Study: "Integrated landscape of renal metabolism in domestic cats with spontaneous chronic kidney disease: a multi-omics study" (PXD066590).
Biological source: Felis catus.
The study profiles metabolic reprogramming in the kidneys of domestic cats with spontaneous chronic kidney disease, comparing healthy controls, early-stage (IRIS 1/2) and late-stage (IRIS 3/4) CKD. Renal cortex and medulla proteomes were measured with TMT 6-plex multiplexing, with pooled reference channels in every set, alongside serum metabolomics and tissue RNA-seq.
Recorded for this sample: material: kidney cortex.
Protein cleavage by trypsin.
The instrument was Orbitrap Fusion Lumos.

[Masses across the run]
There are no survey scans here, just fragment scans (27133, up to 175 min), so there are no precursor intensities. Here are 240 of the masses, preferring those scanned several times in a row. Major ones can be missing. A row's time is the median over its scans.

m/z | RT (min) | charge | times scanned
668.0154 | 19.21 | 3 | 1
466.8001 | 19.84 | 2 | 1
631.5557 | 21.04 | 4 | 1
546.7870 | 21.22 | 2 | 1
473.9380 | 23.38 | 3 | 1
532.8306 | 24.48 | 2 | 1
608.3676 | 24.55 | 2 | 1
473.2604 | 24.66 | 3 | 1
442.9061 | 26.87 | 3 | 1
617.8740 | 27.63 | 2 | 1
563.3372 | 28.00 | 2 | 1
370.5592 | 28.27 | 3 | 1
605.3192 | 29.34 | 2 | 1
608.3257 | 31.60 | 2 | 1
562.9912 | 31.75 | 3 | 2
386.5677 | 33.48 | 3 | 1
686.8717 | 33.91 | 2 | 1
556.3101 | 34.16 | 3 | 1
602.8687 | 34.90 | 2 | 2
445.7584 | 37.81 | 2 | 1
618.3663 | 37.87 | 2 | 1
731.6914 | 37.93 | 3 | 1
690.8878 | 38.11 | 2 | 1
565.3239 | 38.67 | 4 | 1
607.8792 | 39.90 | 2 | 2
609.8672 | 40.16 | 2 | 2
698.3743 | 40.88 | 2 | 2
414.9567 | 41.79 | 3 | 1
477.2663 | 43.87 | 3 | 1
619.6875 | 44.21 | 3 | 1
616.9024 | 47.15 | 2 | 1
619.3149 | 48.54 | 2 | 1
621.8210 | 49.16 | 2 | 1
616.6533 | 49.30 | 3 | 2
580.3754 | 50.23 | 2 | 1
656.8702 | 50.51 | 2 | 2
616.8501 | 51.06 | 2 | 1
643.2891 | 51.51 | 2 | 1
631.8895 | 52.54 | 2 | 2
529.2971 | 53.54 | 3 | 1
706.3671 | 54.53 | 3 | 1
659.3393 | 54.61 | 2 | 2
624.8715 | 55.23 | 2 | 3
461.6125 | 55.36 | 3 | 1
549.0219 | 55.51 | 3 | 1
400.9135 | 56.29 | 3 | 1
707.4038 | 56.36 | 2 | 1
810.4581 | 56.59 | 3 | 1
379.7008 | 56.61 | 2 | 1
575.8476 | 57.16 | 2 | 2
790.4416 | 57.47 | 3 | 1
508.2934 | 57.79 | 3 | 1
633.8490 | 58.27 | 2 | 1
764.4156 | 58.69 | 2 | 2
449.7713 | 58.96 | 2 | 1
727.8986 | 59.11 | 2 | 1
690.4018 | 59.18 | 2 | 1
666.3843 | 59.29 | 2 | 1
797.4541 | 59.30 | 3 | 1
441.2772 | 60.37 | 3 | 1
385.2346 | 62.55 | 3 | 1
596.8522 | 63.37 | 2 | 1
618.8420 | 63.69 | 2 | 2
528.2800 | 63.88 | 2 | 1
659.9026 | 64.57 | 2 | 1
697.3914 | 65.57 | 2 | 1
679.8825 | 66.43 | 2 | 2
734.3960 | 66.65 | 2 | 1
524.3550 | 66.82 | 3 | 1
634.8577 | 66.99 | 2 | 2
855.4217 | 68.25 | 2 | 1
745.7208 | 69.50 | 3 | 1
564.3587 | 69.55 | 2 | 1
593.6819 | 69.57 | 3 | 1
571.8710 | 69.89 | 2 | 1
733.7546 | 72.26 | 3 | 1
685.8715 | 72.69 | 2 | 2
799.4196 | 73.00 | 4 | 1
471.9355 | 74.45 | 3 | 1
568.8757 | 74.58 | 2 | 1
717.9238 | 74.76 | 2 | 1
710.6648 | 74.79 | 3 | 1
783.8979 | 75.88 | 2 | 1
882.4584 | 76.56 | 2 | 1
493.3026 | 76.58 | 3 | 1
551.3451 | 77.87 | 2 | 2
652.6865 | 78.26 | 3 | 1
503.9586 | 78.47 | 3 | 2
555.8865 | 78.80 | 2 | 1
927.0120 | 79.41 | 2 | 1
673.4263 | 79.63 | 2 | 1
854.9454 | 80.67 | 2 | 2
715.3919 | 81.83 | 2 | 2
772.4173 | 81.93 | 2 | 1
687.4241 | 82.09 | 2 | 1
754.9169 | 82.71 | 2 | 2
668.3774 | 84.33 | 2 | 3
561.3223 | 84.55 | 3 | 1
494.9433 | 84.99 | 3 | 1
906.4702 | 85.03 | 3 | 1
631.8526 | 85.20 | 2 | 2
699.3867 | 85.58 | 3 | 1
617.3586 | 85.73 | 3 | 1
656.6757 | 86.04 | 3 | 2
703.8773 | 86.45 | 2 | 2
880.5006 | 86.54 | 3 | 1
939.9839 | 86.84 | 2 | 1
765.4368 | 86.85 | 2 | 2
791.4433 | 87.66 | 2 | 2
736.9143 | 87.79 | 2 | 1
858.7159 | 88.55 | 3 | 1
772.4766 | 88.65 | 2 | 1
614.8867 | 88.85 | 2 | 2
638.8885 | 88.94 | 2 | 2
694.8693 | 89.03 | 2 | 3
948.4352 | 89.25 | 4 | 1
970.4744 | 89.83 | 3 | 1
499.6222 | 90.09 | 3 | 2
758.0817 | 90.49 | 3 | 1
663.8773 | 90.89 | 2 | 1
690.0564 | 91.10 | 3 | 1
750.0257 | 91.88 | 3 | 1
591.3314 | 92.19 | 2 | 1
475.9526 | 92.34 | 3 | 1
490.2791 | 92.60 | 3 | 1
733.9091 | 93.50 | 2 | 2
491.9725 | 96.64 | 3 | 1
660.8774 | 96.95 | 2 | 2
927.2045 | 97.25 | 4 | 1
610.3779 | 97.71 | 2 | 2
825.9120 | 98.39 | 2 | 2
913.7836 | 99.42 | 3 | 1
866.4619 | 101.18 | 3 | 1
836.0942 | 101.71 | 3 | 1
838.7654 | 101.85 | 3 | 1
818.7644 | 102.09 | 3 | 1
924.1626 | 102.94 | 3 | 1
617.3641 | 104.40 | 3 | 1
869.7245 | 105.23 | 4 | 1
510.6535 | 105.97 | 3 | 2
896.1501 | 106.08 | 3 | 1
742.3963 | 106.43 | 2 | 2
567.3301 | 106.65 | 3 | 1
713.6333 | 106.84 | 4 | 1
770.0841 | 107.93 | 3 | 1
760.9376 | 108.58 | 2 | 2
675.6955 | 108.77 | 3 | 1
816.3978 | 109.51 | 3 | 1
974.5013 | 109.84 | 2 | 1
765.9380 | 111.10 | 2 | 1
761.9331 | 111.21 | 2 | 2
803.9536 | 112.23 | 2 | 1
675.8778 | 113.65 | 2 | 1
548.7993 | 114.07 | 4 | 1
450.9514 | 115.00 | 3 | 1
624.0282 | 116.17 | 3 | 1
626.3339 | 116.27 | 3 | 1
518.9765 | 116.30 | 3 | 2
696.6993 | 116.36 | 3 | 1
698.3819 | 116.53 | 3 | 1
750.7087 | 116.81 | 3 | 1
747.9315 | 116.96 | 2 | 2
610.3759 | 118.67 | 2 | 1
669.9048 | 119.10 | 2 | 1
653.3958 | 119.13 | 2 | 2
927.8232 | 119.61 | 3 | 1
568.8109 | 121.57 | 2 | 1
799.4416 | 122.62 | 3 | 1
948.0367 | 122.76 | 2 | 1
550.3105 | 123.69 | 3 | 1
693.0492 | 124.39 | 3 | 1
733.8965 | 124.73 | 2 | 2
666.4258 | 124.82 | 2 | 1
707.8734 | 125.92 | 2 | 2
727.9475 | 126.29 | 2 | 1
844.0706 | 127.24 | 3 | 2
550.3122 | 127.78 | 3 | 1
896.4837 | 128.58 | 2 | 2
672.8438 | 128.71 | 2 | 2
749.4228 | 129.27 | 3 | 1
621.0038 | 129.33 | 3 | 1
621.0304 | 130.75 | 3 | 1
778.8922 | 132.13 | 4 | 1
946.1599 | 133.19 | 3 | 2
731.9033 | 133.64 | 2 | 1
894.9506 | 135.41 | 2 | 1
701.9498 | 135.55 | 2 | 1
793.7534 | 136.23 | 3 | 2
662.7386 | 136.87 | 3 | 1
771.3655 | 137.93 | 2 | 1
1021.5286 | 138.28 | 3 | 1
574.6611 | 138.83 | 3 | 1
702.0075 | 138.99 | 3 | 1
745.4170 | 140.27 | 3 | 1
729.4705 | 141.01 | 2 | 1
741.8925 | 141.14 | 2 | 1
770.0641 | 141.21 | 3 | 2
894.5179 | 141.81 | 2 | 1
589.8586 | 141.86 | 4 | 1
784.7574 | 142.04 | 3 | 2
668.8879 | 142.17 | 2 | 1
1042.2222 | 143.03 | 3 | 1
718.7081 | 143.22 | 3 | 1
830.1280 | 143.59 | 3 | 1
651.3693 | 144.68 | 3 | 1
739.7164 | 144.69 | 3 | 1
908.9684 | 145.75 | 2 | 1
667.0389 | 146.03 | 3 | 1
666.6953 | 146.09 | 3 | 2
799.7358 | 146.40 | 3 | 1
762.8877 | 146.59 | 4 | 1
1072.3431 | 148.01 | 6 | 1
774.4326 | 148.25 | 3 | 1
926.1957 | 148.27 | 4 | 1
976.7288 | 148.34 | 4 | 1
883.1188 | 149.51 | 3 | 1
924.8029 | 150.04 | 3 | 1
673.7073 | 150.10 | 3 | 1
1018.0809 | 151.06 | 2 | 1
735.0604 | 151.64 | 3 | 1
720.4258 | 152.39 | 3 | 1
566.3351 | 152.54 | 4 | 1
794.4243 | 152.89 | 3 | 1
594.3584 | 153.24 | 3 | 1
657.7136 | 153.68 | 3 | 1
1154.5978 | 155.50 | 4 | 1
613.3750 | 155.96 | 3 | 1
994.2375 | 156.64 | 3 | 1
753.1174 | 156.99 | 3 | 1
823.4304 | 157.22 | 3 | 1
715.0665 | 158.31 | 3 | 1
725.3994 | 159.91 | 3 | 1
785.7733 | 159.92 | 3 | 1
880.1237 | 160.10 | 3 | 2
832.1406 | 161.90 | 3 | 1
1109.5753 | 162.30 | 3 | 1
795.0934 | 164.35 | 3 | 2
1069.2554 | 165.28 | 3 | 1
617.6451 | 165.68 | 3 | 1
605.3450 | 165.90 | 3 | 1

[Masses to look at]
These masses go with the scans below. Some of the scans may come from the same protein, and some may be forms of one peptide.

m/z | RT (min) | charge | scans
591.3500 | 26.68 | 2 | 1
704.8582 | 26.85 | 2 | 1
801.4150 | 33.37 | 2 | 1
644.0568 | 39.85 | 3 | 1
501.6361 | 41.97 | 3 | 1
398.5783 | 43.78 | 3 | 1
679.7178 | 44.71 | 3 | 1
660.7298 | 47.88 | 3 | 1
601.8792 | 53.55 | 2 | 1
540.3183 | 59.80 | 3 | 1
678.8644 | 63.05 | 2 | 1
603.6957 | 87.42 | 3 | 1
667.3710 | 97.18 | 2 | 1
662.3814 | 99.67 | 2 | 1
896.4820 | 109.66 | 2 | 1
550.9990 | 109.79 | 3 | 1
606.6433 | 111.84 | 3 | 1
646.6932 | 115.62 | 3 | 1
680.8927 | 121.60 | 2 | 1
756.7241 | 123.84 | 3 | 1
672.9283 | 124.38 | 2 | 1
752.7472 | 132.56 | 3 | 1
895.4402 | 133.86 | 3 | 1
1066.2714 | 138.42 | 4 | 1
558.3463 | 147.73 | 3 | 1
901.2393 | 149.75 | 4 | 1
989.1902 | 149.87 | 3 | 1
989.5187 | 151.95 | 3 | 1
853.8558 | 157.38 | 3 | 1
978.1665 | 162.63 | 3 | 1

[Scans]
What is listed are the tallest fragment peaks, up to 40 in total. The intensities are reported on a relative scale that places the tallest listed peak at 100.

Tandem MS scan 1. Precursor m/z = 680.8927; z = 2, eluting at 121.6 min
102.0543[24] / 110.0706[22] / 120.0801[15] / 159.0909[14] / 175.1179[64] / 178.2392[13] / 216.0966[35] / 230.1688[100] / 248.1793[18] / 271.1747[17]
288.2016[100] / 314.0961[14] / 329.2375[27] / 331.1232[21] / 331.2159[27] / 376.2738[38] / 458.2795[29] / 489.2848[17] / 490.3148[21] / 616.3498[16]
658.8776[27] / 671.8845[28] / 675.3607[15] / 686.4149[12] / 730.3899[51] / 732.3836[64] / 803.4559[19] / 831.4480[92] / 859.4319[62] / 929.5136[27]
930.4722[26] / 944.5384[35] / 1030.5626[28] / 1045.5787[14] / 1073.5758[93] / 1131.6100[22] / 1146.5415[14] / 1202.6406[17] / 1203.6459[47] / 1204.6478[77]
Peak assignments:
  175.1179 y1 +R
  288.2016 y2 +I
  686.4149 y6
  929.5136 y8 +GW
  1030.5626 y9 +T
  331.2159 b1 +(tmt)-T
  489.2848 b3 +TG
  675.3607 b4 +W
  732.3836 b5 +G
  831.4480 b6 +V
  944.5384 b7 +L
  1073.5758 b8 +E
  271.1747 y2-NH3
  803.4559 a6
  1045.5787 a8
  671.8845 p-H2O++
  102.0543 imm. E
  159.0909 imm. W
  230.1688 whole tag
Sequence: (tmt)-TTGWGVLEIR 0.99
From: Phospholipase B-like (PLBD1, A0ABI7ZFE1)

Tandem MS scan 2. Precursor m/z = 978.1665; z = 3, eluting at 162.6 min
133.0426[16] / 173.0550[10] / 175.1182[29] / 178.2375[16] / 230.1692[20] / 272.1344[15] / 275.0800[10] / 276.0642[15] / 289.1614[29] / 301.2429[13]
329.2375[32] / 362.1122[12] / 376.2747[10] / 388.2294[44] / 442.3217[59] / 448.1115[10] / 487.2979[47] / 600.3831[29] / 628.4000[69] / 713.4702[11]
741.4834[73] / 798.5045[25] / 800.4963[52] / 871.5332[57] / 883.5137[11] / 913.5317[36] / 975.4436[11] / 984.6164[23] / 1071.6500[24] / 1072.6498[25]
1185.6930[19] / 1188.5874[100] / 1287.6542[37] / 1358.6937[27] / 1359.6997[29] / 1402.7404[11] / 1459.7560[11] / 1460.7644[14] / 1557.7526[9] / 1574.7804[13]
Peak assignments:
  175.1182 y1 +R
  289.1614 y2 +N
  388.2294 y3 +V
  487.2979 y4 +V
  600.3831 y5 +L
  713.4702 y6 +L
  800.4963 y7 +S
  871.5332 y8 +A
  984.6164 y9 +L
  1071.6500 y10 +S
  1185.6930 y11 +N
  1402.7404 y13 +GC(cam)
  1459.7560 y14 +G
  1574.7804 y15 +N(deam)
  329.2375 b1 +(tmt)-V
  442.3217 b2 +L
  628.4000 b3 +W
  741.4834 b4 +L
  798.5045 b5 +G
  913.5317 b6 +D
  1188.5874 b8 +C(cam)D
  1287.6542 b9 +V
  1358.6937 b10 +A
  272.1344 y2-NH3
  1557.7526 y15-NH3
  301.2429 a1
  173.0550 int GD
  275.0800 int C(cam)N
  276.0642 int DC(cam)
  362.1122 int C(cam)NS
  448.1115 int GDC(cam)D
  133.0426 imm. C(cam)
  230.1692 whole tag
  1072.6498 y10 M+1
  1359.6997 b10 M+1
  1460.7644 y14 M+1
Sequence: (tmt)-VLWLGDC(cam)DVAN(deam)GGC(cam)NSLASLLVVNR 0.40
From: Ribonuclease inhibitor (RNH1, A0ABI7W5Q9), if the peptide is right

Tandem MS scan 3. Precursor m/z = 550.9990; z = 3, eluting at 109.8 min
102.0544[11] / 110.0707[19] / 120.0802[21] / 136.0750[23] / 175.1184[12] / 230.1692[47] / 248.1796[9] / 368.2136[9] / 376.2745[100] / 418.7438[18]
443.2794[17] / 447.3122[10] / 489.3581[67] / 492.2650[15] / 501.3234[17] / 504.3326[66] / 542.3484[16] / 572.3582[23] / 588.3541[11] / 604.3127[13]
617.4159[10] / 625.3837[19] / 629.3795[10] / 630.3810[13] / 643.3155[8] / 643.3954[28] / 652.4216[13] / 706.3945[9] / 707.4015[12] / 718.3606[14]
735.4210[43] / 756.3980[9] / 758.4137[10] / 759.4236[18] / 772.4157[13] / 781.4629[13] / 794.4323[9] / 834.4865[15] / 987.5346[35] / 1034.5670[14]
Peak assignments:
  376.2745 y1 +K(tmt)
  447.3122 y2 +A
  504.3326 y3 +G
  617.4159 y4 +I
  572.3582 b4
  735.4210 b5 +Y
  834.4865 b6 +V
  1034.5670 b8 +AE
  102.0544 imm. E
  136.0750 imm. Y
  230.1692 whole tag
Sequence: (tmt)-TGAIYVAEIGAK(tmt) 0.98
From: NHL repeat containing 3 (NHLRC3, A0ABI7Y3Y6)
Probable second peptide in the scan: (tmt)-AAAVTVQEYLK(tmt) (3+), giving b3 443.2794, y2 489.3581, b4 542.3484, b5 643.3954, y3 652.4216, y4 781.4629

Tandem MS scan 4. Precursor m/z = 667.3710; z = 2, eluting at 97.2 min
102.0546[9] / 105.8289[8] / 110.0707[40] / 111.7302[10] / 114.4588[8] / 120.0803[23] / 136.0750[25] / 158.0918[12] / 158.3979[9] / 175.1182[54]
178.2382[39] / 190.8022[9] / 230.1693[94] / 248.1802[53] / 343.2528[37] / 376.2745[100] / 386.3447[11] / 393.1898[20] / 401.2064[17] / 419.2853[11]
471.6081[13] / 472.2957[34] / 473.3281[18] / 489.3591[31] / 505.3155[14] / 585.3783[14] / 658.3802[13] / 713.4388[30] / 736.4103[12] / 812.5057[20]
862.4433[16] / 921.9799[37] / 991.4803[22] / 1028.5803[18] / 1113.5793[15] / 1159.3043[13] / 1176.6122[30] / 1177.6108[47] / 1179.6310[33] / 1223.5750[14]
Peak assignments:
  175.1182 y1 +R
  393.1898 y3 +SM
  862.4433 y7
  991.4803 y8 +E
  343.2528 b1 +(tmt)-L
  472.2957 b2 +E
  585.3783 b3 +L
  713.4388 b4 +Q
  812.5057 b5 +V
  1028.5803 b7 +ES
  158.0918 y1-NH3
  102.0546 imm. E
  230.1693 whole tag
Sequence: (tmt)-LELQVESMR 0.99
From: Optineurin (OPTN, A0ABI7XJT6)

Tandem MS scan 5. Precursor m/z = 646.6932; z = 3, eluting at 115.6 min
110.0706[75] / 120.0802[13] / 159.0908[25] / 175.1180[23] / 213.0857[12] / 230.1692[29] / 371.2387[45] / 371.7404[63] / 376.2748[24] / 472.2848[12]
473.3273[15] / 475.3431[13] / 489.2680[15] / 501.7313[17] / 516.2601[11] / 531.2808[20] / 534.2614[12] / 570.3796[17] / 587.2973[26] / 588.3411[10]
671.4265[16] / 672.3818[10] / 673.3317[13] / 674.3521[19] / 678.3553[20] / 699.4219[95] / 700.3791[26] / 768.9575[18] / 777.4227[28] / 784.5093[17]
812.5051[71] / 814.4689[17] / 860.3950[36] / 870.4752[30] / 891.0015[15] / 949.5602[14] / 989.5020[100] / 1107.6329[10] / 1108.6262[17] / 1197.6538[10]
Peak assignments:
  175.1180 y1 +R
  678.3553 y6
  777.4227 y7 +V
  989.5020 y9 +PD
  570.3796 b4
  699.4219 b5 +E
  812.5051 b6 +L
  949.5602 b7 +H
  671.4265 a5
  784.5093 a6
  213.0857 int PD
  110.0706 imm. H
  120.0802 imm. F
  230.1692 whole tag
Sequence: (tmt)-VGLAELHPDVFSTAPR 0.99
From: Large ribosomal subunit protein uL4m (MRPL4, A0ABI7Z8E4)
Probable second peptide in the scan: (tmt)-GDNALLPIGDLRPVTR (3+), giving y4 472.2848, b3 516.2601, b4 587.2973, b5 700.3791

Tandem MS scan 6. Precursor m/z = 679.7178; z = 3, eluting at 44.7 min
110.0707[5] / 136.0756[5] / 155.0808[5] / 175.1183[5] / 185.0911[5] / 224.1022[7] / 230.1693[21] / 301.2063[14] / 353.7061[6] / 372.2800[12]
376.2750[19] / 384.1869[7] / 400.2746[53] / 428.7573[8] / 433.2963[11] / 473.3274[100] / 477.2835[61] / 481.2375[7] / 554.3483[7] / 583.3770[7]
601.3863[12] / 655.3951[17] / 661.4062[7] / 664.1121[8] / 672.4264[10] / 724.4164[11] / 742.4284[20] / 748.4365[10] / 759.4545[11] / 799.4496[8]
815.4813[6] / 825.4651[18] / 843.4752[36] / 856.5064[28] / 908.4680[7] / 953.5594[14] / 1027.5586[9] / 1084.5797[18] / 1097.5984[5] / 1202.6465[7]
Peak assignments:
  376.2750 y1 +K(tmt)
  473.3274 y2 +P
  601.3863 y3 +Q
  672.4264 y4 +A
  759.4545 y5 +S
  856.5064 y6 +P
  428.7573 y6++
  953.5594 y7 +P
  477.2835 y7++
  301.2063 b1 +(tmt)-A
  400.2746 b2 +V
  554.3483 b4 +PG
  655.3951 b5 +T
  742.4284 b6 +S
  843.4752 b7 +T
  1027.5586 b9 +PS
  1084.5797 b10 +G
  583.3770 y3-H2O
  724.4164 b6-H2O
  825.4651 b7-H2O
  372.2800 a2
  815.4813 a7
  155.0808 int PG
  185.0911 int PS
  384.1869 int PSAQ
  481.2375 int PPSAQ
  230.1693 whole tag
Sequence: (tmt)-AVPGTSTPSGPPSAQPK(tmt) 0.99
From: Epiplakin 1 (EPPK1, A0ABI7VST6)

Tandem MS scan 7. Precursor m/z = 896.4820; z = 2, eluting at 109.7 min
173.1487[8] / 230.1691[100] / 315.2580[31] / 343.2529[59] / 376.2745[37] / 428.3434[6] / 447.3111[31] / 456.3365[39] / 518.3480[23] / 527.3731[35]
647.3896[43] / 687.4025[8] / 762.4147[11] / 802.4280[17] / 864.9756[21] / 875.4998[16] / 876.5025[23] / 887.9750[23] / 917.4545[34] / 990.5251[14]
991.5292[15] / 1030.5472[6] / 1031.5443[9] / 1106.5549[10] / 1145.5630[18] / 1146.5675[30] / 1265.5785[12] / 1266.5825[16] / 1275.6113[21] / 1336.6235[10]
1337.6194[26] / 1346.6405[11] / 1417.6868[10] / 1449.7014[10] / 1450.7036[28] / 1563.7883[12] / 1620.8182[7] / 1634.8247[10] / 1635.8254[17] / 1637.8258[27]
Peak assignments:
  376.2745 y1 +K(tmt)
  447.3111 y2 +A
  518.3480 y3 +A
  647.3896 y4 +E
  762.4147 y5 +D
  875.4998 y6 +L
  990.5251 y7 +D
  1265.5785 y9 +C(cam)D
  1336.6235 y10 +A
  1449.7014 y11 +L
  343.2529 b1 +(tmt)-I
  456.3365 b2 +L
  527.3731 b3 +A
  687.4025 b4 +C(cam)
  802.4280 b5 +D
  917.4545 b6 +D
  1030.5472 b7 +L
  1145.5630 b8 +D
  315.2580 a1
  428.3434 a2
  230.1691 whole tag
  991.5292 y7 M+1
  1266.5825 y9 M+1
Sequence: (tmt)-ILAC(cam)DDLDEAAK(tmt) 0.99
From: Succinate--CoA ligase [ADP-forming] subunit beta, mitochondrial (SUCLA2, A0ABI7ZC75)

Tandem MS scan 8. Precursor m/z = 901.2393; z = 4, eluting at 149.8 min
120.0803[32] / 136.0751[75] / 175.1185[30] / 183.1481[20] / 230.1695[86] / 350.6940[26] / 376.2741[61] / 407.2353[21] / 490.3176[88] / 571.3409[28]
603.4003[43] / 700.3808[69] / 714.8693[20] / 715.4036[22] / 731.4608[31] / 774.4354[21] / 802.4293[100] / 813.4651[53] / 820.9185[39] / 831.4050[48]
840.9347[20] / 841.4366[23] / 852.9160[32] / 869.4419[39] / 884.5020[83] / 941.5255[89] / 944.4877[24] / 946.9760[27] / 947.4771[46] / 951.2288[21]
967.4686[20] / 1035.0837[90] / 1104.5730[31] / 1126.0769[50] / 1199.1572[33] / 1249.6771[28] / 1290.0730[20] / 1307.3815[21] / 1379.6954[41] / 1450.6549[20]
Peak assignments:
  376.2741 y1 +K(tmt)
  490.3176 y2 +N
  603.4003 y3 +L
  731.4608 y4 +Q
  1035.0837 y13++
  1199.1572 y17++
  1249.6771 y18++ +T
  571.3409 b3 +(tmt)-VNQ
  700.3808 b4 +E
  813.4651 b5 +L
  884.5020 b6 +A
  941.5255 b7 +G
  1379.6954 b21++
  120.0803 imm. F
  136.0751 imm. Y
  230.1695 whole tag
Sequence: (tmt)-VNQELAGYTGGDVSFIK(tmt)EDFELQLNK(tmt) 0.99
From: POTRA domain-containing protein (SAMM50, A0ABI7YF38)

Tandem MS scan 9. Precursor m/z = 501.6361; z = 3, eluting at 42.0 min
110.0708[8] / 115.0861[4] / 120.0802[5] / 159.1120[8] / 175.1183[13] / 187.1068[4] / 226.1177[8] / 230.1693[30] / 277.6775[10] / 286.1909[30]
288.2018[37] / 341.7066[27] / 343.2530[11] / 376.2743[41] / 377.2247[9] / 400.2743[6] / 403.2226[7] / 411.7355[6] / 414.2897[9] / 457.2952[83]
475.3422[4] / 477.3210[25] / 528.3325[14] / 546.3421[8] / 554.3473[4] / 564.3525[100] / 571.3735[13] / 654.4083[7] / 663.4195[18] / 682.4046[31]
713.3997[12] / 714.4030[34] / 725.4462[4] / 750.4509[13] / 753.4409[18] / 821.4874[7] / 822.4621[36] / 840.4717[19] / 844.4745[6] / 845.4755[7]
Peak assignments:
  376.2743 y1 +K(tmt)
  477.3210 y2 +T
  564.3525 y3 +S
  663.4195 y4 +V
  750.4509 y5 +S
  821.4874 y6 +A
  343.2530 b1 +(tmt)-L
  400.2743 b2 +G
  457.2952 b3 +G
  554.3473 b4 +P
  682.4046 b5 +Q
  753.4409 b6 +A
  840.4717 b7 +S
  546.3421 y3-H2O
  822.4621 b7-H2O
  654.4083 a5
  725.4462 a6
  159.1120 int SV-CO
  187.1068 int SV
  226.1177 int PQ
  230.1693 whole tag
Sequence: (tmt)-LGGPQASVSTK(tmt) 0.99
From: Peroxisomal 2,4-dienoyl-CoA reductase [(3E)-enoyl-CoA-producing] (DECR2, A0ABI7WN30)

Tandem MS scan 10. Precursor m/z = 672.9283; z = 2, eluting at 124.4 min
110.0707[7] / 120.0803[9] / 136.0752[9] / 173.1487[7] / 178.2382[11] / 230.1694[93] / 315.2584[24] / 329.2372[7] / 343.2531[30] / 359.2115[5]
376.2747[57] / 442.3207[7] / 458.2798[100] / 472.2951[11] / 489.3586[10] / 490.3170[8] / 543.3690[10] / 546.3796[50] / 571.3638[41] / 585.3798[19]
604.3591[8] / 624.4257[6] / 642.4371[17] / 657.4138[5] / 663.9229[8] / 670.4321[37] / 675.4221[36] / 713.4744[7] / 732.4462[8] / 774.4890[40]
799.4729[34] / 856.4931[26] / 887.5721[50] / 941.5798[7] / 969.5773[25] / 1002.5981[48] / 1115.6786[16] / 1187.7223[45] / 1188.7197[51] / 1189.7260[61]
Peak assignments:
  376.2747 y1 +K(tmt)
  489.3586 y2 +I
  546.3796 y3 +G
  675.4221 y4 +E
  774.4890 y5 +V
  887.5721 y6 +I
  1002.5981 y7 +D
  343.2531 b1 +(tmt)-I
  458.2798 b2 +D
  571.3638 b3 +I
  670.4321 b4 +V
  799.4729 b5 +E
  856.4931 b6 +G
  969.5773 b7 +I
  657.4138 y4-H2O
  315.2584 a1
  543.3690 a3
  642.4371 a4
  941.5798 a7
  663.9229 p-H2O++
  230.1694 whole tag
Sequence: (tmt)-IDIVEGIK(tmt) 0.99
From: Succinate--CoA ligase [ADP-forming] subunit beta, mitochondrial (SUCLA2, A0ABI7ZC75)

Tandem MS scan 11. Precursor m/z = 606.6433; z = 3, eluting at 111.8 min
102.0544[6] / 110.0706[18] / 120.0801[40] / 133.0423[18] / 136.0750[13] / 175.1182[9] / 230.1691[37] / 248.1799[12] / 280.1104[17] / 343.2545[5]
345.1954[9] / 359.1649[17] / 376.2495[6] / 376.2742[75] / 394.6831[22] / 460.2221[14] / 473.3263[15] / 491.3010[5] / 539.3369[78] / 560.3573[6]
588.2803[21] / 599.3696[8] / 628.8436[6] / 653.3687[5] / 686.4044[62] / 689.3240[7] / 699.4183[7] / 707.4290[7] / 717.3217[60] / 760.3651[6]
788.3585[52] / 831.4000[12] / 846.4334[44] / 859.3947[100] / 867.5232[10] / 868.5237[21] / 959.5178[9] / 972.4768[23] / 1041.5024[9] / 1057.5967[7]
Peak assignments:
  376.2742 y1 +K(tmt)
  539.3369 y2 +Y
  686.4044 y3 +F
  846.4334 y4 +C(cam)
  959.5178 y5 +L
  345.1954 b1 +(tmt)-D
  460.2221 b2 +D
  588.2803 b3 +Q
  717.3217 b4 +E
  788.3585 b5 +A
  859.3947 b6 +A
  972.4768 b7 +L
  689.3240 a4
  760.3651 a5
  831.4000 a6
  102.0544 imm. E
  120.0801 imm. F
  133.0423 imm. C(cam)
  136.0750 imm. Y
  230.1691 whole tag
Sequence: (tmt)-DDQEAALC(cam)FYK(tmt) 0.99
From: Integrin beta (ITGB5, A0ABI7ZKX3)

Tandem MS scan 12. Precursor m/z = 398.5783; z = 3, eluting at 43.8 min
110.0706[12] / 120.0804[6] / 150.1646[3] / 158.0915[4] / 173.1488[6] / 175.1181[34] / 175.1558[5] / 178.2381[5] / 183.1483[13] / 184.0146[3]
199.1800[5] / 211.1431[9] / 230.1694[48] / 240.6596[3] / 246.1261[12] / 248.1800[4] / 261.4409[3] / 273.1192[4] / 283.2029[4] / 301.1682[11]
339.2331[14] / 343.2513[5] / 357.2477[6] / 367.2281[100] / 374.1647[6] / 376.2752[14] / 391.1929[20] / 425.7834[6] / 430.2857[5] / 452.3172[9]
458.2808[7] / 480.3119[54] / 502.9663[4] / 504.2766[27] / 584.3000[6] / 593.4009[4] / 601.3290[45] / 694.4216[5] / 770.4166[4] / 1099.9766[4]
Peak assignments:
  175.1181 y1 +R
  391.1929 y3 +TD
  504.2766 y4 +L
  601.3290 y5 +P
  301.1682 y5++
  367.2281 b1 +(tmt)-H
  480.3119 b2 +L
  240.6596 b2++
  593.4009 b3 +L
  158.0915 y1-NH3
  273.1192 y2-NH3
  374.1647 y3-NH3
  584.3000 y5-NH3
  339.2331 a1
  452.3172 a2
  183.1483 int LP-CO
  211.1431 int LP
  110.0706 imm. H
  230.1694 whole tag
Sequence: (tmt)-HLLPLTDR 0.99
From: Integrin beta (ITGB5, A0ABI7ZKX3)

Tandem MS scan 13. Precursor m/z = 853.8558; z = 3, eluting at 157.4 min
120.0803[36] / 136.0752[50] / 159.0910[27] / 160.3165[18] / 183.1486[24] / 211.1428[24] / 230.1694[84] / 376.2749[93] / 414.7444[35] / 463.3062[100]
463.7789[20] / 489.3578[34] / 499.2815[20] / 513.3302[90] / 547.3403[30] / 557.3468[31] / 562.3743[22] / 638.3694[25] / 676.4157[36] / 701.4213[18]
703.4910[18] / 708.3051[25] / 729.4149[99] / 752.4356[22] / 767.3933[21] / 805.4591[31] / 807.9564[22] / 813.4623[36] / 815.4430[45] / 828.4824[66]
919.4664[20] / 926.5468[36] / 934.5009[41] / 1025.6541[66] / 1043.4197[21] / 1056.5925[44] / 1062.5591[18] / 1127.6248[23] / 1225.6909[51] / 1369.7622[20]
Peak assignments:
  376.2749 y1 +K(tmt)
  489.3578 y2 +I
  703.4910 y4 +LT
  1025.6541 y7 +PPQ
  513.3302 y7++
  557.3468 b3 +(tmt)-LVN(deam)
  813.4623 b5 +QQ
  926.5468 b6 +L
  1225.6909 b9 +LAD
  230.1694 whole tag
Sequence: (tmt)-LVN(deam)QQLLADPLVPPQLTIK(tmt) 0.85
From: NADH-ubiquinone oxidoreductase 75 kDa subunit, mitochondrial (NDUFS1, A0ABI7ZB33)

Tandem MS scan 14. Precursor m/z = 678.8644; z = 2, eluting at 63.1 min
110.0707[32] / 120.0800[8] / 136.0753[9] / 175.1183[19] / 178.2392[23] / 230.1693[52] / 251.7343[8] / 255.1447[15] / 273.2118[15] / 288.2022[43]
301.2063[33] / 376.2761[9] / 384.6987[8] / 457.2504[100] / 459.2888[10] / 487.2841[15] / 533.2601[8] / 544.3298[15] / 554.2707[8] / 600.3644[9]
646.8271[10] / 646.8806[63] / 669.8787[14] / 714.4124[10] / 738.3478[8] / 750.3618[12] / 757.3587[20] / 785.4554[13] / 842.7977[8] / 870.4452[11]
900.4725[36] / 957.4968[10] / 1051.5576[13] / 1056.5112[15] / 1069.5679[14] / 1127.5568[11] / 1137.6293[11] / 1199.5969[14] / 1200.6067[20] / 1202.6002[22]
Peak assignments:
  175.1183 y1 +R
  457.2504 y4 +GQP
  757.3587 y8
  870.4452 y9 +L
  1056.5112 y10 +W
  301.2063 b1 +(tmt)-A
  487.2841 b2 +W
  600.3644 b3 +L
  714.4124 b5 +GG
  785.4554 b6 +A
  900.4725 b7 +N(deam)
  957.4968 b8 +G
  255.1447 y2-NH3
  273.2118 a1
  459.2888 a2
  230.1693 whole tag
Sequence: (tmt)-AWLGGAN(deam)GQPR 0.99
From: Coronin (LOC101093982, A0ABI7WHQ9)

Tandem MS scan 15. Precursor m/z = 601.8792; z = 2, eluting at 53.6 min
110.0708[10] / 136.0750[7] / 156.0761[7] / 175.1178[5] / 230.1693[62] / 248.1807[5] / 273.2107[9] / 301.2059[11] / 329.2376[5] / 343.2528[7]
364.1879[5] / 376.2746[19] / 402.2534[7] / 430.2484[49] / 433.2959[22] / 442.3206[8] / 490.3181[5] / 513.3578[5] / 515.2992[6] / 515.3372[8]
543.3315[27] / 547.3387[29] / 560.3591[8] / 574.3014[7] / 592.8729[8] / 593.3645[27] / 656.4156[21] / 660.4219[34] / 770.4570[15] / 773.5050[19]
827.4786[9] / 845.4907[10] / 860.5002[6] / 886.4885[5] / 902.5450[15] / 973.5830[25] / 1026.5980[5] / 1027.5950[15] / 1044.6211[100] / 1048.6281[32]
Peak assignments:
  376.2746 y1 +K(tmt)
  433.2959 y2 +G
  547.3387 y3 +N
  660.4219 y4 +L
  773.5050 y5 +I
  902.5450 y6 +E
  301.2059 b1 +(tmt)-A
  430.2484 b2 +E
  543.3315 b3 +I
  656.4156 b4 +L
  770.4570 b5 +N
  827.4786 b6 +G
  273.2107 a1
  402.2534 a2
  515.3372 a3
  592.8729 p-H2O++
  593.3645 p-NH3++
  230.1693 whole tag
Sequence: (tmt)-AEILNGK(tmt) 0.99
From: C-1-tetrahydrofolate synthase, cytoplasmic (MTHFD1, A0ABI8A560)

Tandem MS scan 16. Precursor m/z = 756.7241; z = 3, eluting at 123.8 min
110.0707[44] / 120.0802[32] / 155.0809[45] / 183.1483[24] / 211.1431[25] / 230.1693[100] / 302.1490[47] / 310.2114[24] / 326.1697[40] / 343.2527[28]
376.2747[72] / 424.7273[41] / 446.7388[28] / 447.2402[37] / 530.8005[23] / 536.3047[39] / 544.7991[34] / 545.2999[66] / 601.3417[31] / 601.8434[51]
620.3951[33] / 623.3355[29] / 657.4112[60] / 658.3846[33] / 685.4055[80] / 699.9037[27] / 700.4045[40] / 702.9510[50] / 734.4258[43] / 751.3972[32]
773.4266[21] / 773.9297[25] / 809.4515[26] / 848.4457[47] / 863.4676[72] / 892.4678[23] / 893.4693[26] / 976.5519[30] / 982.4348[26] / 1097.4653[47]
Peak assignments:
  376.2747 y1 +K(tmt)
  536.3047 y2 +C(cam)
  623.3355 y3 +S
  751.3972 y5 +GA
  848.4457 y6 +P
  424.7273 y6++
  343.2527 b1 +(tmt)-L
  734.4258 b4 +YLD
  863.4676 b5 +E
  976.5519 b6 +L
  230.1693 whole tag
Sequence: (tmt)-LYLDELEGGSNPGASC(cam)K(tmt) 0.99
From: PDZ domain-containing protein (GOPC, A0ABI7XD57)

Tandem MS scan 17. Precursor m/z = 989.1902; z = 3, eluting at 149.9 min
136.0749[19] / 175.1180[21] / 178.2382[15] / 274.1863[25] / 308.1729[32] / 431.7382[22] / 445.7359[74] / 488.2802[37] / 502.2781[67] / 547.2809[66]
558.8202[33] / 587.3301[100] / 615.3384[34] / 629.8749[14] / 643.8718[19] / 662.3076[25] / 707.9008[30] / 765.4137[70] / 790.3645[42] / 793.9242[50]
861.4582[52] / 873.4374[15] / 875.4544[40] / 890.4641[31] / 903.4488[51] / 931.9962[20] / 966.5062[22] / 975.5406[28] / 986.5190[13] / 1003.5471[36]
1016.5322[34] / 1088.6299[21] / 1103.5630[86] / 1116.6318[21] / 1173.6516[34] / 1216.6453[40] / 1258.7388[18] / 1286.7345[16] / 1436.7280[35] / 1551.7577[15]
Peak assignments:
  175.1180 y1 +R
  274.1863 y2 +V
  547.2809 y5 +SGE
  662.3076 y6 +D
  790.3645 y7 +Q
  903.4488 y8 +L
  1016.5322 y9 +L
  1103.5630 y10 +S
  1216.6453 y11 +L
  1436.7280 y13 +GY
  1551.7577 y14 +D
  615.3384 b3 +(tmt)-RND
  308.1729 b3++
  890.4641 b5 +FQ
  445.7359 b5++
  1003.5471 b6 +L
  502.2781 b6++
  1116.6318 b7 +I
  558.8202 b7++
  1173.6516 b8 +G
  587.3301 b8++
  1286.7345 b9 +I
  643.8718 b9++
  707.9008 b10++ +Q
  765.4137 b11++ +D
  793.9242 b12++ +G
  875.4544 b13++ +Y
  931.9962 b14++ +L
  873.4374 b5-NH3
  986.5190 b6-NH3
  966.5062 b15-H2O++
  975.5406 a6
  1088.6299 a7
  1258.7388 a9
  136.0749 imm. Y
Sequence: (tmt)-RNDFQLIGIQDGYLSLLQDSGEVR 0.99
From: Eukaryotic translation initiation factor 5A (EIF5A, A0ABI7XWN2)

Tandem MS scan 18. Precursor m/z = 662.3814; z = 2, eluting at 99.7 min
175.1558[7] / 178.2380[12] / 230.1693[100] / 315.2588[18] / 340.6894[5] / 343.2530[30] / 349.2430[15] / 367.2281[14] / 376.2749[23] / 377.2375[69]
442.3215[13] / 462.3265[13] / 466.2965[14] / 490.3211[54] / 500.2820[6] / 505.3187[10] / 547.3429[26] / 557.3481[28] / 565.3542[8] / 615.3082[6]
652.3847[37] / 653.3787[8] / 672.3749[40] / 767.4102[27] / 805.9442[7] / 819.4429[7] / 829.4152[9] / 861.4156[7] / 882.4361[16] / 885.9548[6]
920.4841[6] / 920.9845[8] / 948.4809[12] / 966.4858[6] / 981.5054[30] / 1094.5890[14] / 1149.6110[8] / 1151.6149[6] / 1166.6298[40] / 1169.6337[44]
Peak assignments:
  376.2749 y1 +K(tmt)
  505.3187 y2 +E
  652.3847 y3 +F
  767.4102 y4 +D
  882.4361 y5 +D
  981.5054 y6 +V
  343.2530 b1 +(tmt)-L
  442.3215 b2 +V
  557.3481 b3 +D
  672.3749 b4 +D
  819.4429 b5 +F
  948.4809 b6 +E
  315.2588 a1
  920.4841 a6
  653.3787 p-H2O++
  230.1693 whole tag
Sequence: (tmt)-LVDDFEK(tmt) 0.99
From: ATP synthase peripheral stalk subunit d, mitochondrial (ATP5PD, A0ABI8AL43)

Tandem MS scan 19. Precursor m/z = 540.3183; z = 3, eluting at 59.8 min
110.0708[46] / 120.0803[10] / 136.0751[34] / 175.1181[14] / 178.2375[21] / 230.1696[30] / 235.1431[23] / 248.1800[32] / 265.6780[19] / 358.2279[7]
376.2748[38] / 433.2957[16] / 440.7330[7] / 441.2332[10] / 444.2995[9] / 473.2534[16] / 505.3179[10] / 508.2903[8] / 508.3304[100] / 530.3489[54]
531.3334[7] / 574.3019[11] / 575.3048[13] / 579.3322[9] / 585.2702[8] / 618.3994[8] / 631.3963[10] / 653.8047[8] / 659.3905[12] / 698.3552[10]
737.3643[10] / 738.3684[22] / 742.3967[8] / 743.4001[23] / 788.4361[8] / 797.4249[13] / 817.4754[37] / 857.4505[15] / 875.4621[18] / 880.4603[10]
Peak assignments:
  376.2748 y1 +K(tmt)
  433.2957 y2 +G
  530.3489 y3 +P
  265.6780 y3++
  631.3963 y4 +T
  444.2995 b2 +(tmt)-TI
  531.3334 b3 +S
  659.3905 b4 +Q
  788.4361 b5 +E
  875.4621 b6 +S
  857.4505 b6-H2O
  230.1696 whole tag
Sequence: (tmt)-TISQESLTPGK(tmt) 0.99
From: Ig-like domain-containing protein (NEXN, A0ABI7XGP1)

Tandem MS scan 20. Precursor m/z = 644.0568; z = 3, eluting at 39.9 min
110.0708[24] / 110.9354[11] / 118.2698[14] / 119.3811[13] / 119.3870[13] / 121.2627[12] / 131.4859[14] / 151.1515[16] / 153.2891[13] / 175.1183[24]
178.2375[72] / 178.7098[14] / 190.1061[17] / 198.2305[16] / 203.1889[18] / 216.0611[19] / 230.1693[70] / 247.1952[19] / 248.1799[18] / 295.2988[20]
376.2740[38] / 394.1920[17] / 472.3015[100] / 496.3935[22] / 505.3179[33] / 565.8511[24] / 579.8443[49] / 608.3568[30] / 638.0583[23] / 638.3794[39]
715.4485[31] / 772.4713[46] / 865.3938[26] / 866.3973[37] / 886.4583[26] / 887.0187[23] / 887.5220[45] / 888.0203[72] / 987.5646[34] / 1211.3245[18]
Peak assignments:
  376.2740 y1 +K(tmt)
  505.3179 y2 +E
  715.4485 y4 +PL
  772.4713 y5 +G
  987.5646 y7 +SQ
  472.3015 b4++
  579.8443 b6++ +SQ
  608.3568 b7++ +G
  638.0583 p-H2O+++
  638.3794 p-NH3+++
  230.1693 whole tag
Sequence: (tmt)-K(tmt)IQDSQGPLEK(tmt) 0.99
From: IF rod domain-containing protein (NES, A0ABI7WPZ5)

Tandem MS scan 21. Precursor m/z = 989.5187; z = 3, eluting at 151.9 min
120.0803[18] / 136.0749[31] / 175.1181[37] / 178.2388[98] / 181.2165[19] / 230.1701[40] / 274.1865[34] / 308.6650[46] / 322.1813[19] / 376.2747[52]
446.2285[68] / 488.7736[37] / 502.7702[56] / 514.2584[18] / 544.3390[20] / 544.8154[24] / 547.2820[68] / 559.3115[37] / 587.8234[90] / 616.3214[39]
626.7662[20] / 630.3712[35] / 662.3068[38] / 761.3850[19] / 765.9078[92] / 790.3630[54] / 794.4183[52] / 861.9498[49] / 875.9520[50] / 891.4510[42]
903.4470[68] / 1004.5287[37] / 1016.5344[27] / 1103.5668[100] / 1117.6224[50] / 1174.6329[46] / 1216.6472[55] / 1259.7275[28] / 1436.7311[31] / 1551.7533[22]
Against scan 17, the neutral mass is about 0.99 Da heavier. Recurring here: scan 17's y6, y7, y8, y9, y10, y11, y13 and y14. Moved by the same mass, divided by the ion's charge: scan 17's b3 to 616.3214, b3++ to 308.6650, b5 to 891.4510, b5++ to 446.2285, b6 to 1004.5287.
Peak assignments:
  175.1181 y1 +R
  274.1865 y2 +V
  547.2820 y5 +SGE
  662.3068 y6 +D
  790.3630 y7 +Q
  903.4470 y8 +L
  1016.5344 y9 +L
  1103.5668 y10 +S
  1216.6472 y11 +L
  1436.7311 y13 +GY
  1551.7533 y14 +D
  616.3214 b3 +(tmt)-RN(deam)D
  308.6650 b3++
  891.4510 b5 +FQ
  446.2285 b5++
  1004.5287 b6 +L
  502.7702 b6++
  1117.6224 b7 +I
  559.3115 b7++
  1174.6329 b8 +G
  587.8234 b8++
  765.9078 b11++ +IQD
  794.4183 b12++ +G
  875.9520 b13++ +Y
  120.0803 imm. F
  136.0749 imm. Y
  230.1701 whole tag
Sequence: (tmt)-RN(deam)DFQLIGIQDGYLSLLQDSGEVR 0.98
From: Eukaryotic translation initiation factor 5A (EIF5A, A0ABI7XWN2)

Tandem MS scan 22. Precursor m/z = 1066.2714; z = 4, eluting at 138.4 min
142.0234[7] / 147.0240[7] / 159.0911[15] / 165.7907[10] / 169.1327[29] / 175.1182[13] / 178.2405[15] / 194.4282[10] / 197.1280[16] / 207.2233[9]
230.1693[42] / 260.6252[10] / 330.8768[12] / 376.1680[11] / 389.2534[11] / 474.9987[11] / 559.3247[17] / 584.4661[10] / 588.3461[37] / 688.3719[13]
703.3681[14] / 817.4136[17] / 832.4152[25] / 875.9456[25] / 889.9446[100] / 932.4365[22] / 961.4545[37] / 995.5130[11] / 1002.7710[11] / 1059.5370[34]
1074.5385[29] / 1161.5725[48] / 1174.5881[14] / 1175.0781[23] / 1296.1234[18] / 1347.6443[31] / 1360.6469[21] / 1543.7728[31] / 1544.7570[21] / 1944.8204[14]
Peak assignments:
  175.1182 y1 +R
  389.2534 y3 +TL
  588.3461 y5 +QA
  703.3681 y6 +D
  832.4152 y7 +E
  961.4545 y8 +E
  1074.5385 y9 +L
  1161.5725 y10 +S
  1347.6443 y11 +W
  1543.7728 y13 +PV
  559.3247 b3 +(tmt)-SLE
  688.3719 b4 +E
  817.4136 b5 +E
  932.4365 b6 +D
  889.9446 b11++
  1059.5370 b14++ +PLE
  1174.5881 b16++ +TE
  169.1327 int PV-CO
  197.1280 int PV
  159.0911 imm. W
  230.1693 whole tag
  1175.0781 b16++ M+1
  1544.7570 y13 M+1
Sequence: (tmt)-SLEEEDQETMK(tmt)PLETENQEPVWSLEEDQATLR 0.99
From: IF rod domain-containing protein (NES, A0ABI7WPZ5)

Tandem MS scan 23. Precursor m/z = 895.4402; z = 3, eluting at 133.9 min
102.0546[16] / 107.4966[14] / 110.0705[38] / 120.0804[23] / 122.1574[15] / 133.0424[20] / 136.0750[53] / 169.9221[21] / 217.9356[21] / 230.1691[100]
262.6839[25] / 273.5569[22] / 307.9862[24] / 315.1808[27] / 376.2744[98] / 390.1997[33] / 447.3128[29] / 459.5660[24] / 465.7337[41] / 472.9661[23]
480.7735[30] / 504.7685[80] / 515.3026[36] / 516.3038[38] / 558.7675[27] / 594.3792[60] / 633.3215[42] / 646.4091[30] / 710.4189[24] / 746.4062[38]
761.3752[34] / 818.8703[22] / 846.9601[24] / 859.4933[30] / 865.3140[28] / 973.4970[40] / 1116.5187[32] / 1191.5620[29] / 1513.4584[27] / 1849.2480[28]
Peak assignments:
  376.2744 y1 +K(tmt)
  447.3128 y2 +A
  594.3792 y3 +F
  315.1808 b3++ +(tmt)-RQD
  465.7337 b5++ +WD
  1116.5187 b7 +GE
  558.7675 b7++
  761.3752 b10++ +LYE
  818.8703 b11++ +N(deam)
  102.0546 imm. E
  120.0804 imm. F
  136.0750 imm. Y
  230.1691 whole tag
Sequence: (tmt)-RQDWDGELYEN(deam)GSFYFAK(tmt) 0.80
From: N-acylneuraminate cytidylyltransferase (CMAS, A0ABI7YXC5), if the peptide is right

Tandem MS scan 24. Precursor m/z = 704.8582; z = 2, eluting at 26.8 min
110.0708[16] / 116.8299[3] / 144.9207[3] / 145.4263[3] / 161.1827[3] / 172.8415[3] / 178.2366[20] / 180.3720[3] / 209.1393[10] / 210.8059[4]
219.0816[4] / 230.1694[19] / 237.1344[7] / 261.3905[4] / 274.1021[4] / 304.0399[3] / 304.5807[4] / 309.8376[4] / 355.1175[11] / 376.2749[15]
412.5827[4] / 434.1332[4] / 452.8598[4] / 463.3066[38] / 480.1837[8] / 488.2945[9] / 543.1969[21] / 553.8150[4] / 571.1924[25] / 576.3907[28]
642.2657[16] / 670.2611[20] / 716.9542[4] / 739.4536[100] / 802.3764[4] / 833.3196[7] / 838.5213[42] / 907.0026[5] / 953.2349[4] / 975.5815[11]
Peak assignments:
  376.2749 y1 +K(tmt)
  463.3066 y2 +S
  576.3907 y3 +L
  739.4536 y4 +Y
  838.5213 y5 +V
  975.5815 y6 +H
  488.2945 y6++
  274.1021 b3 +TDG
  434.1332 b4 +C(cam)
  571.1924 b5 +H
  670.2611 b6 +V
  833.3196 b7 +Y
  543.1969 a5
  642.2657 a6
  209.1393 int HV-CO
  237.1344 int HV
  355.1175 int GC(cam)H
  110.0708 imm. H
  230.1694 whole tag
Sequence: TDGC(cam)HVYLSK(tmt) 0.99
From: Adenylyl cyclase-associated protein (CAP1, A0ABI8AJ08)

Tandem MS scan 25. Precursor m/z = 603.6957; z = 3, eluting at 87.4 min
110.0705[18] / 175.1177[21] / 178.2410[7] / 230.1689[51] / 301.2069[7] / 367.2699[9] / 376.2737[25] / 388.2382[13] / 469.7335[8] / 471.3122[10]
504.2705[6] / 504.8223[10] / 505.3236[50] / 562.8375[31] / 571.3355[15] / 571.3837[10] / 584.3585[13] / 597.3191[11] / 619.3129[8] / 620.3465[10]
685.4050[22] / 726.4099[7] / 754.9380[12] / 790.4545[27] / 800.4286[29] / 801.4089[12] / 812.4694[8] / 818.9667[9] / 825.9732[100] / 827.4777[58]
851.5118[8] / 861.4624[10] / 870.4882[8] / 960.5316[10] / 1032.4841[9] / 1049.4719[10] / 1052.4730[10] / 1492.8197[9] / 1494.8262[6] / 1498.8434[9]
Peak assignments:
  376.2737 y1 +K(tmt)
  367.2699 y2++ +K(tmt)
  505.3236 y4++ +FE
  562.8375 y5++ +D
  620.3465 y6++ +D
  754.9380 y9++ +GLV
  301.2069 b1 +(tmt)-A
  471.3122 b3 +GL
  685.4050 b5 +VD
  800.4286 b6 +D
  230.1689 whole tag
Sequence: (tmt)-AGLVDDFEK(tmt)K(tmt) 0.99
From: ATP synthase peripheral stalk subunit d, mitochondrial (ATP5PD, A0ABI8AL43)

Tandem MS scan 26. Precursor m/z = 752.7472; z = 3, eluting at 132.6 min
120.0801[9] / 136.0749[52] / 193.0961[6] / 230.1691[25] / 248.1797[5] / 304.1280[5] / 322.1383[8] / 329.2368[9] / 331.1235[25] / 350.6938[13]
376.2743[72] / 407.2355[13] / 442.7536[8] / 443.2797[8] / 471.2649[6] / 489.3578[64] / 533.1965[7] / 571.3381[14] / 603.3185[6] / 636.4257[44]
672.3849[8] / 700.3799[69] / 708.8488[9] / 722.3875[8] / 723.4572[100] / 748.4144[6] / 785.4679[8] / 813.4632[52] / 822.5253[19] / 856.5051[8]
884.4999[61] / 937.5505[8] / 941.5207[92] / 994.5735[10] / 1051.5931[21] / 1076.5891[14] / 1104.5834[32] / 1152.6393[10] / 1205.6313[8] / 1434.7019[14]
Relative to scan 8, this peptide measures about 1345.71 Da lighter. The peaks in common include scan 8's b3, b4, b5, b6, b7 and y1.
Peak assignments:
  376.2743 y1 +K(tmt)
  489.3578 y2 +I
  636.4257 y3 +F
  723.4572 y4 +S
  822.5253 y5 +V
  937.5505 y6 +D
  994.5735 y7 +G
  1051.5931 y8 +G
  1152.6393 y9 +T
  722.3875 y12++ +AGY
  329.2368 b1 +(tmt)-V
  443.2797 b2 +N
  571.3381 b3 +Q
  700.3799 b4 +E
  813.4632 b5 +L
  884.4999 b6 +A
  941.5207 b7 +G
  1104.5834 b8 +Y
  1205.6313 b9 +T
  1434.7019 b12 +GGD
  672.3849 a4
  785.4679 a5
  856.5051 a6
  1076.5891 a8
  304.1280 int GYT-H2O
  322.1383 int GYT
  331.1235 int TGGD
  120.0801 imm. F
  136.0749 imm. Y
  230.1691 whole tag
Sequence: (tmt)-VNQELAGYTGGDVSFIK(tmt) 0.99
From: POTRA domain-containing protein (SAMM50, A0ABI7YF38)

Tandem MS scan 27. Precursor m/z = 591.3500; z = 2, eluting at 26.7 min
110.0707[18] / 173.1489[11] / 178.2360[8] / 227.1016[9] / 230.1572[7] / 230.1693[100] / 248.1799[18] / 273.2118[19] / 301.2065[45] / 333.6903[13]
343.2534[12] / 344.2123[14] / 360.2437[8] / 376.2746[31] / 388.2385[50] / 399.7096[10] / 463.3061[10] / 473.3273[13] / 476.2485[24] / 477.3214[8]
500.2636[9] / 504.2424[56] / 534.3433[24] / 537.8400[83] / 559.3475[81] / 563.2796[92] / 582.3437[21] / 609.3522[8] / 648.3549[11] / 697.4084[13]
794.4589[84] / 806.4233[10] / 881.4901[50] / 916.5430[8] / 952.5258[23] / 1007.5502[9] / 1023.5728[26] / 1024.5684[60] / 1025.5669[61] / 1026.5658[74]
Peak assignments:
  376.2746 y1 +K(tmt)
  477.3214 y2 +T
  534.3433 y3 +G
  697.4084 y4 +Y
  794.4589 y5 +P
  881.4901 y6 +S
  301.2065 b1 +(tmt)-A
  388.2385 b2 +S
  648.3549 b4 +PY
  806.4233 b6 +GT
  273.2118 a1
  360.2437 a2
  582.3437 p-H2O++
  230.1693 whole tag
Sequence: (tmt)-ASPYGTK(tmt) 0.99
From: KIAA1210 (PCLO, A0ABI7VVA1)

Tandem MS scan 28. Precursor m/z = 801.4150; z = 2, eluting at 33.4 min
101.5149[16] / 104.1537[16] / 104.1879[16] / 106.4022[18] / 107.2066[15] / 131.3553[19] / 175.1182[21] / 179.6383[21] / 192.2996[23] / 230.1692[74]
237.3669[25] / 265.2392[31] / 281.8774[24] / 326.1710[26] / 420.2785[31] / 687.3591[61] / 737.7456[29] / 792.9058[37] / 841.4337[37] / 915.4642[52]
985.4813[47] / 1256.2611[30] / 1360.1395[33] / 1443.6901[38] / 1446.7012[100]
Peak assignments:
  175.1182 y1 +R
  915.4642 y9
  687.3591 b6
  841.4337 b8 +PG
  985.4813 b10 +GS
  792.9058 p-NH3++
  230.1692 whole tag
Sequence: (tmt)-AGGGNTPGGSPPFTR 0.90
From: a variant or close relative of CCHC-type domain-containing protein (A0ABI7ZV80)

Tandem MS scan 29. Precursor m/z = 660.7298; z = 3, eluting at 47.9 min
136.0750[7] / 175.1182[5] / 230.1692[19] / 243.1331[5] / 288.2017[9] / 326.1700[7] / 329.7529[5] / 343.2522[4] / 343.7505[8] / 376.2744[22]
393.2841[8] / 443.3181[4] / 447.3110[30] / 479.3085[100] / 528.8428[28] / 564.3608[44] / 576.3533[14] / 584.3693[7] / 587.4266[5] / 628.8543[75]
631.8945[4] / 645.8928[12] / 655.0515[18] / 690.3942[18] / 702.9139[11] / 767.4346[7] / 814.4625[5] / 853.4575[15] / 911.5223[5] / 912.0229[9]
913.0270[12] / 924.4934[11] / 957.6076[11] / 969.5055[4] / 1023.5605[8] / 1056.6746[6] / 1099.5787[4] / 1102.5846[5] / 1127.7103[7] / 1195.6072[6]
Peak assignments:
  376.2744 y1 +K(tmt)
  447.3110 y2 +A
  576.3533 y3 +E
  690.3942 y4 +N
  853.4575 y5 +Y
  924.4934 y6 +A
  1023.5605 y7 +V
  1195.6072 y9 +GD
  587.4266 b1 +(tmt)-K(tmt)
  343.7505 b2++ +V
  393.2841 b3++ +V
  957.6076 b5 +GD
  479.3085 b5++
  1056.6746 b6 +V
  528.8428 b6++
  1127.7103 b7 +A
  564.3608 b7++
  645.8928 b8++ +Y
  702.9139 b9++ +N
  767.4346 b10++ +E
  655.0515 p-NH3+++
  136.0750 imm. Y
  230.1692 whole tag
Sequence: (tmt)-K(tmt)VVGDVAYNEAK(tmt) 0.99
From: C-1-tetrahydrofolate synthase, cytoplasmic (MTHFD1, A0ABI8A560)

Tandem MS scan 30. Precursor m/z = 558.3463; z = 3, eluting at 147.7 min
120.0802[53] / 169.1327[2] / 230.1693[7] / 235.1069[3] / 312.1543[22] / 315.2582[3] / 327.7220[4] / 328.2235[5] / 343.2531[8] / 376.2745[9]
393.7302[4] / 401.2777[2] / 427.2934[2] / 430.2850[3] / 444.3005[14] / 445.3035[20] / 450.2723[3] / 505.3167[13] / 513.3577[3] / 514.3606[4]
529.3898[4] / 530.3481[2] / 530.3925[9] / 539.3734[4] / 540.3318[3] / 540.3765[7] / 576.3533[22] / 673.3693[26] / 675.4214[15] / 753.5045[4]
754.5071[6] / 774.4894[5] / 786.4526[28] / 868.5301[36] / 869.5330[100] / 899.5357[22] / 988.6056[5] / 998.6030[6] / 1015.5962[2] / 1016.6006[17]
Peak assignments:
  376.2745 y1 +K(tmt)
  505.3167 y2 +E
  576.3533 y3 +A
  675.4214 y4 +V
  774.4894 y5 +V
  430.2850 b2 +(tmt)-SL
  673.3693 b4 +QD
  786.4526 b5 +L
  899.5357 b6 +L
  998.6030 b7 +V
  540.3318 b3-H2O
  530.3481 a3
  230.1693 whole tag
Sequence: (tmt)-SLQDLLVVAEK(tmt) 0.95
From: CCHC-type domain-containing protein (A0ABI7ZV80)

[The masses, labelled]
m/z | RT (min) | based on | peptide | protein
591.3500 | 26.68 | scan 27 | (tmt)-ASPYGTK(tmt) | PCLO
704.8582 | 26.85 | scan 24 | TDGC(cam)HVYLSK(tmt) | CAP1
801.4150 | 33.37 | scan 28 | (tmt)-AGGGNTPGGSPPFTR | a variant or close relative of CCHC-type domain-containing protein (A0ABI7ZV80)
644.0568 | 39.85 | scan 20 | (tmt)-K(tmt)IQDSQGPLEK(tmt) | NES
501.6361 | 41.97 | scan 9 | (tmt)-LGGPQASVSTK(tmt) | DECR2
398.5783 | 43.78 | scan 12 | (tmt)-HLLPLTDR | ITGB5
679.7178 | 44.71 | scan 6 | (tmt)-AVPGTSTPSGPPSAQPK(tmt) | EPPK1
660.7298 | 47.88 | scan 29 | (tmt)-K(tmt)VVGDVAYNEAK(tmt) | MTHFD1
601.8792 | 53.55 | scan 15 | (tmt)-AEILNGK(tmt) | MTHFD1
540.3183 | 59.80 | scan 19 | (tmt)-TISQESLTPGK(tmt) | NEXN
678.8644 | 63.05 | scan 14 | (tmt)-AWLGGAN(deam)GQPR | Coronin (A0ABI7WHQ9)
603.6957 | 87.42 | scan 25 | (tmt)-AGLVDDFEK(tmt)K(tmt) | ATP5PD
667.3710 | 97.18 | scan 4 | (tmt)-LELQVESMR | OPTN
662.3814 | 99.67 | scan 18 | (tmt)-LVDDFEK(tmt) | ATP5PD
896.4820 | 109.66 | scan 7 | (tmt)-ILAC(cam)DDLDEAAK(tmt) | SUCLA2
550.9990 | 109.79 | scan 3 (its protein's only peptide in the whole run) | (tmt)-TGAIYVAEIGAK(tmt) | NHLRC3 (rests on one peptide)
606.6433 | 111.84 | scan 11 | (tmt)-DDQEAALC(cam)FYK(tmt) | ITGB5
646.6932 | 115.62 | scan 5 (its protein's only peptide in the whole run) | (tmt)-VGLAELHPDVFSTAPR | MRPL4 (rests on one peptide)
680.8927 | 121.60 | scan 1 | (tmt)-TTGWGVLEIR | PLBD1
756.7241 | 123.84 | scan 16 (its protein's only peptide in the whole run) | (tmt)-LYLDELEGGSNPGASC(cam)K(tmt) | GOPC (rests on one peptide)
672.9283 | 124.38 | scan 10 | (tmt)-IDIVEGIK(tmt) | SUCLA2
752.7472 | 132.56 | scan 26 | (tmt)-VNQELAGYTGGDVSFIK(tmt) | SAMM50
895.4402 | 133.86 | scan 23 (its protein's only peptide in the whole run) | (tmt)-RQDWDGELYEN(deam)GSFYFAK(tmt) (uncertain) | CMAS, if the peptide is right (rests on one peptide)
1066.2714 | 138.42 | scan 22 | (tmt)-SLEEEDQETMK(tmt)PLETENQEPVWSLEEDQATLR | NES
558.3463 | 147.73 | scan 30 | (tmt)-SLQDLLVVAEK(tmt) | CCHC-type domain-containing protein (A0ABI7ZV80)
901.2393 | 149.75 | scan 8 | (tmt)-VNQELAGYTGGDVSFIK(tmt)EDFELQLNK(tmt) | SAMM50
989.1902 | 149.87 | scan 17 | (tmt)-RNDFQLIGIQDGYLSLLQDSGEVR | EIF5A
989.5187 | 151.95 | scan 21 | (tmt)-RN(deam)DFQLIGIQDGYLSLLQDSGEVR | EIF5A
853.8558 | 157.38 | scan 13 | (tmt)-LVN(deam)QQLLADPLVPPQLTIK(tmt) | NDUFS1
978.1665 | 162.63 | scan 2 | (tmt)-VLWLGDC(cam)DVAN(deam)GGC(cam)NSLASLLVVNR (only a guess) | RNH1, if the peptide is right

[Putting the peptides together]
- Scans 7 and 10: 2 peptides of Succinate--CoA ligase [ADP-forming] subunit beta, mitochondrial (SUCLA2, A0ABI7ZC75). These scans cover residues 212-219 and 431-442 of its 467 residues.
- Scans 8 and 26: 2 peptides of POTRA domain-containing protein (SAMM50, A0ABI7YF38). These scans cover residues 281-306 of its 469 residues.
- Scans 11 and 12: 2 peptides of Integrin beta (ITGB5, A0ABI7ZKX3). These scans cover residues 219-226 and 676-686 of its 800 residues.
- Scans 15 and 29: 2 peptides of C-1-tetrahydrofolate synthase, cytoplasmic (MTHFD1, A0ABI8A560). These scans cover residues 4-10 and 251-262 of its 935 residues.
- Scans 18 and 25: 2 peptides of ATP synthase peripheral stalk subunit d, mitochondrial (ATP5PD, A0ABI8AL43). These scans cover residues 94-103 of its 191 residues.
- Scans 20 and 22: 2 peptides of IF rod domain-containing protein (NES, A0ABI7WPZ5). These scans cover residues 533-543 and 777-808 of its 1628 residues.
- Scans 28 and 30: 2 peptides of CCHC-type domain-containing protein (A0ABI7ZV80) or of its close relatives.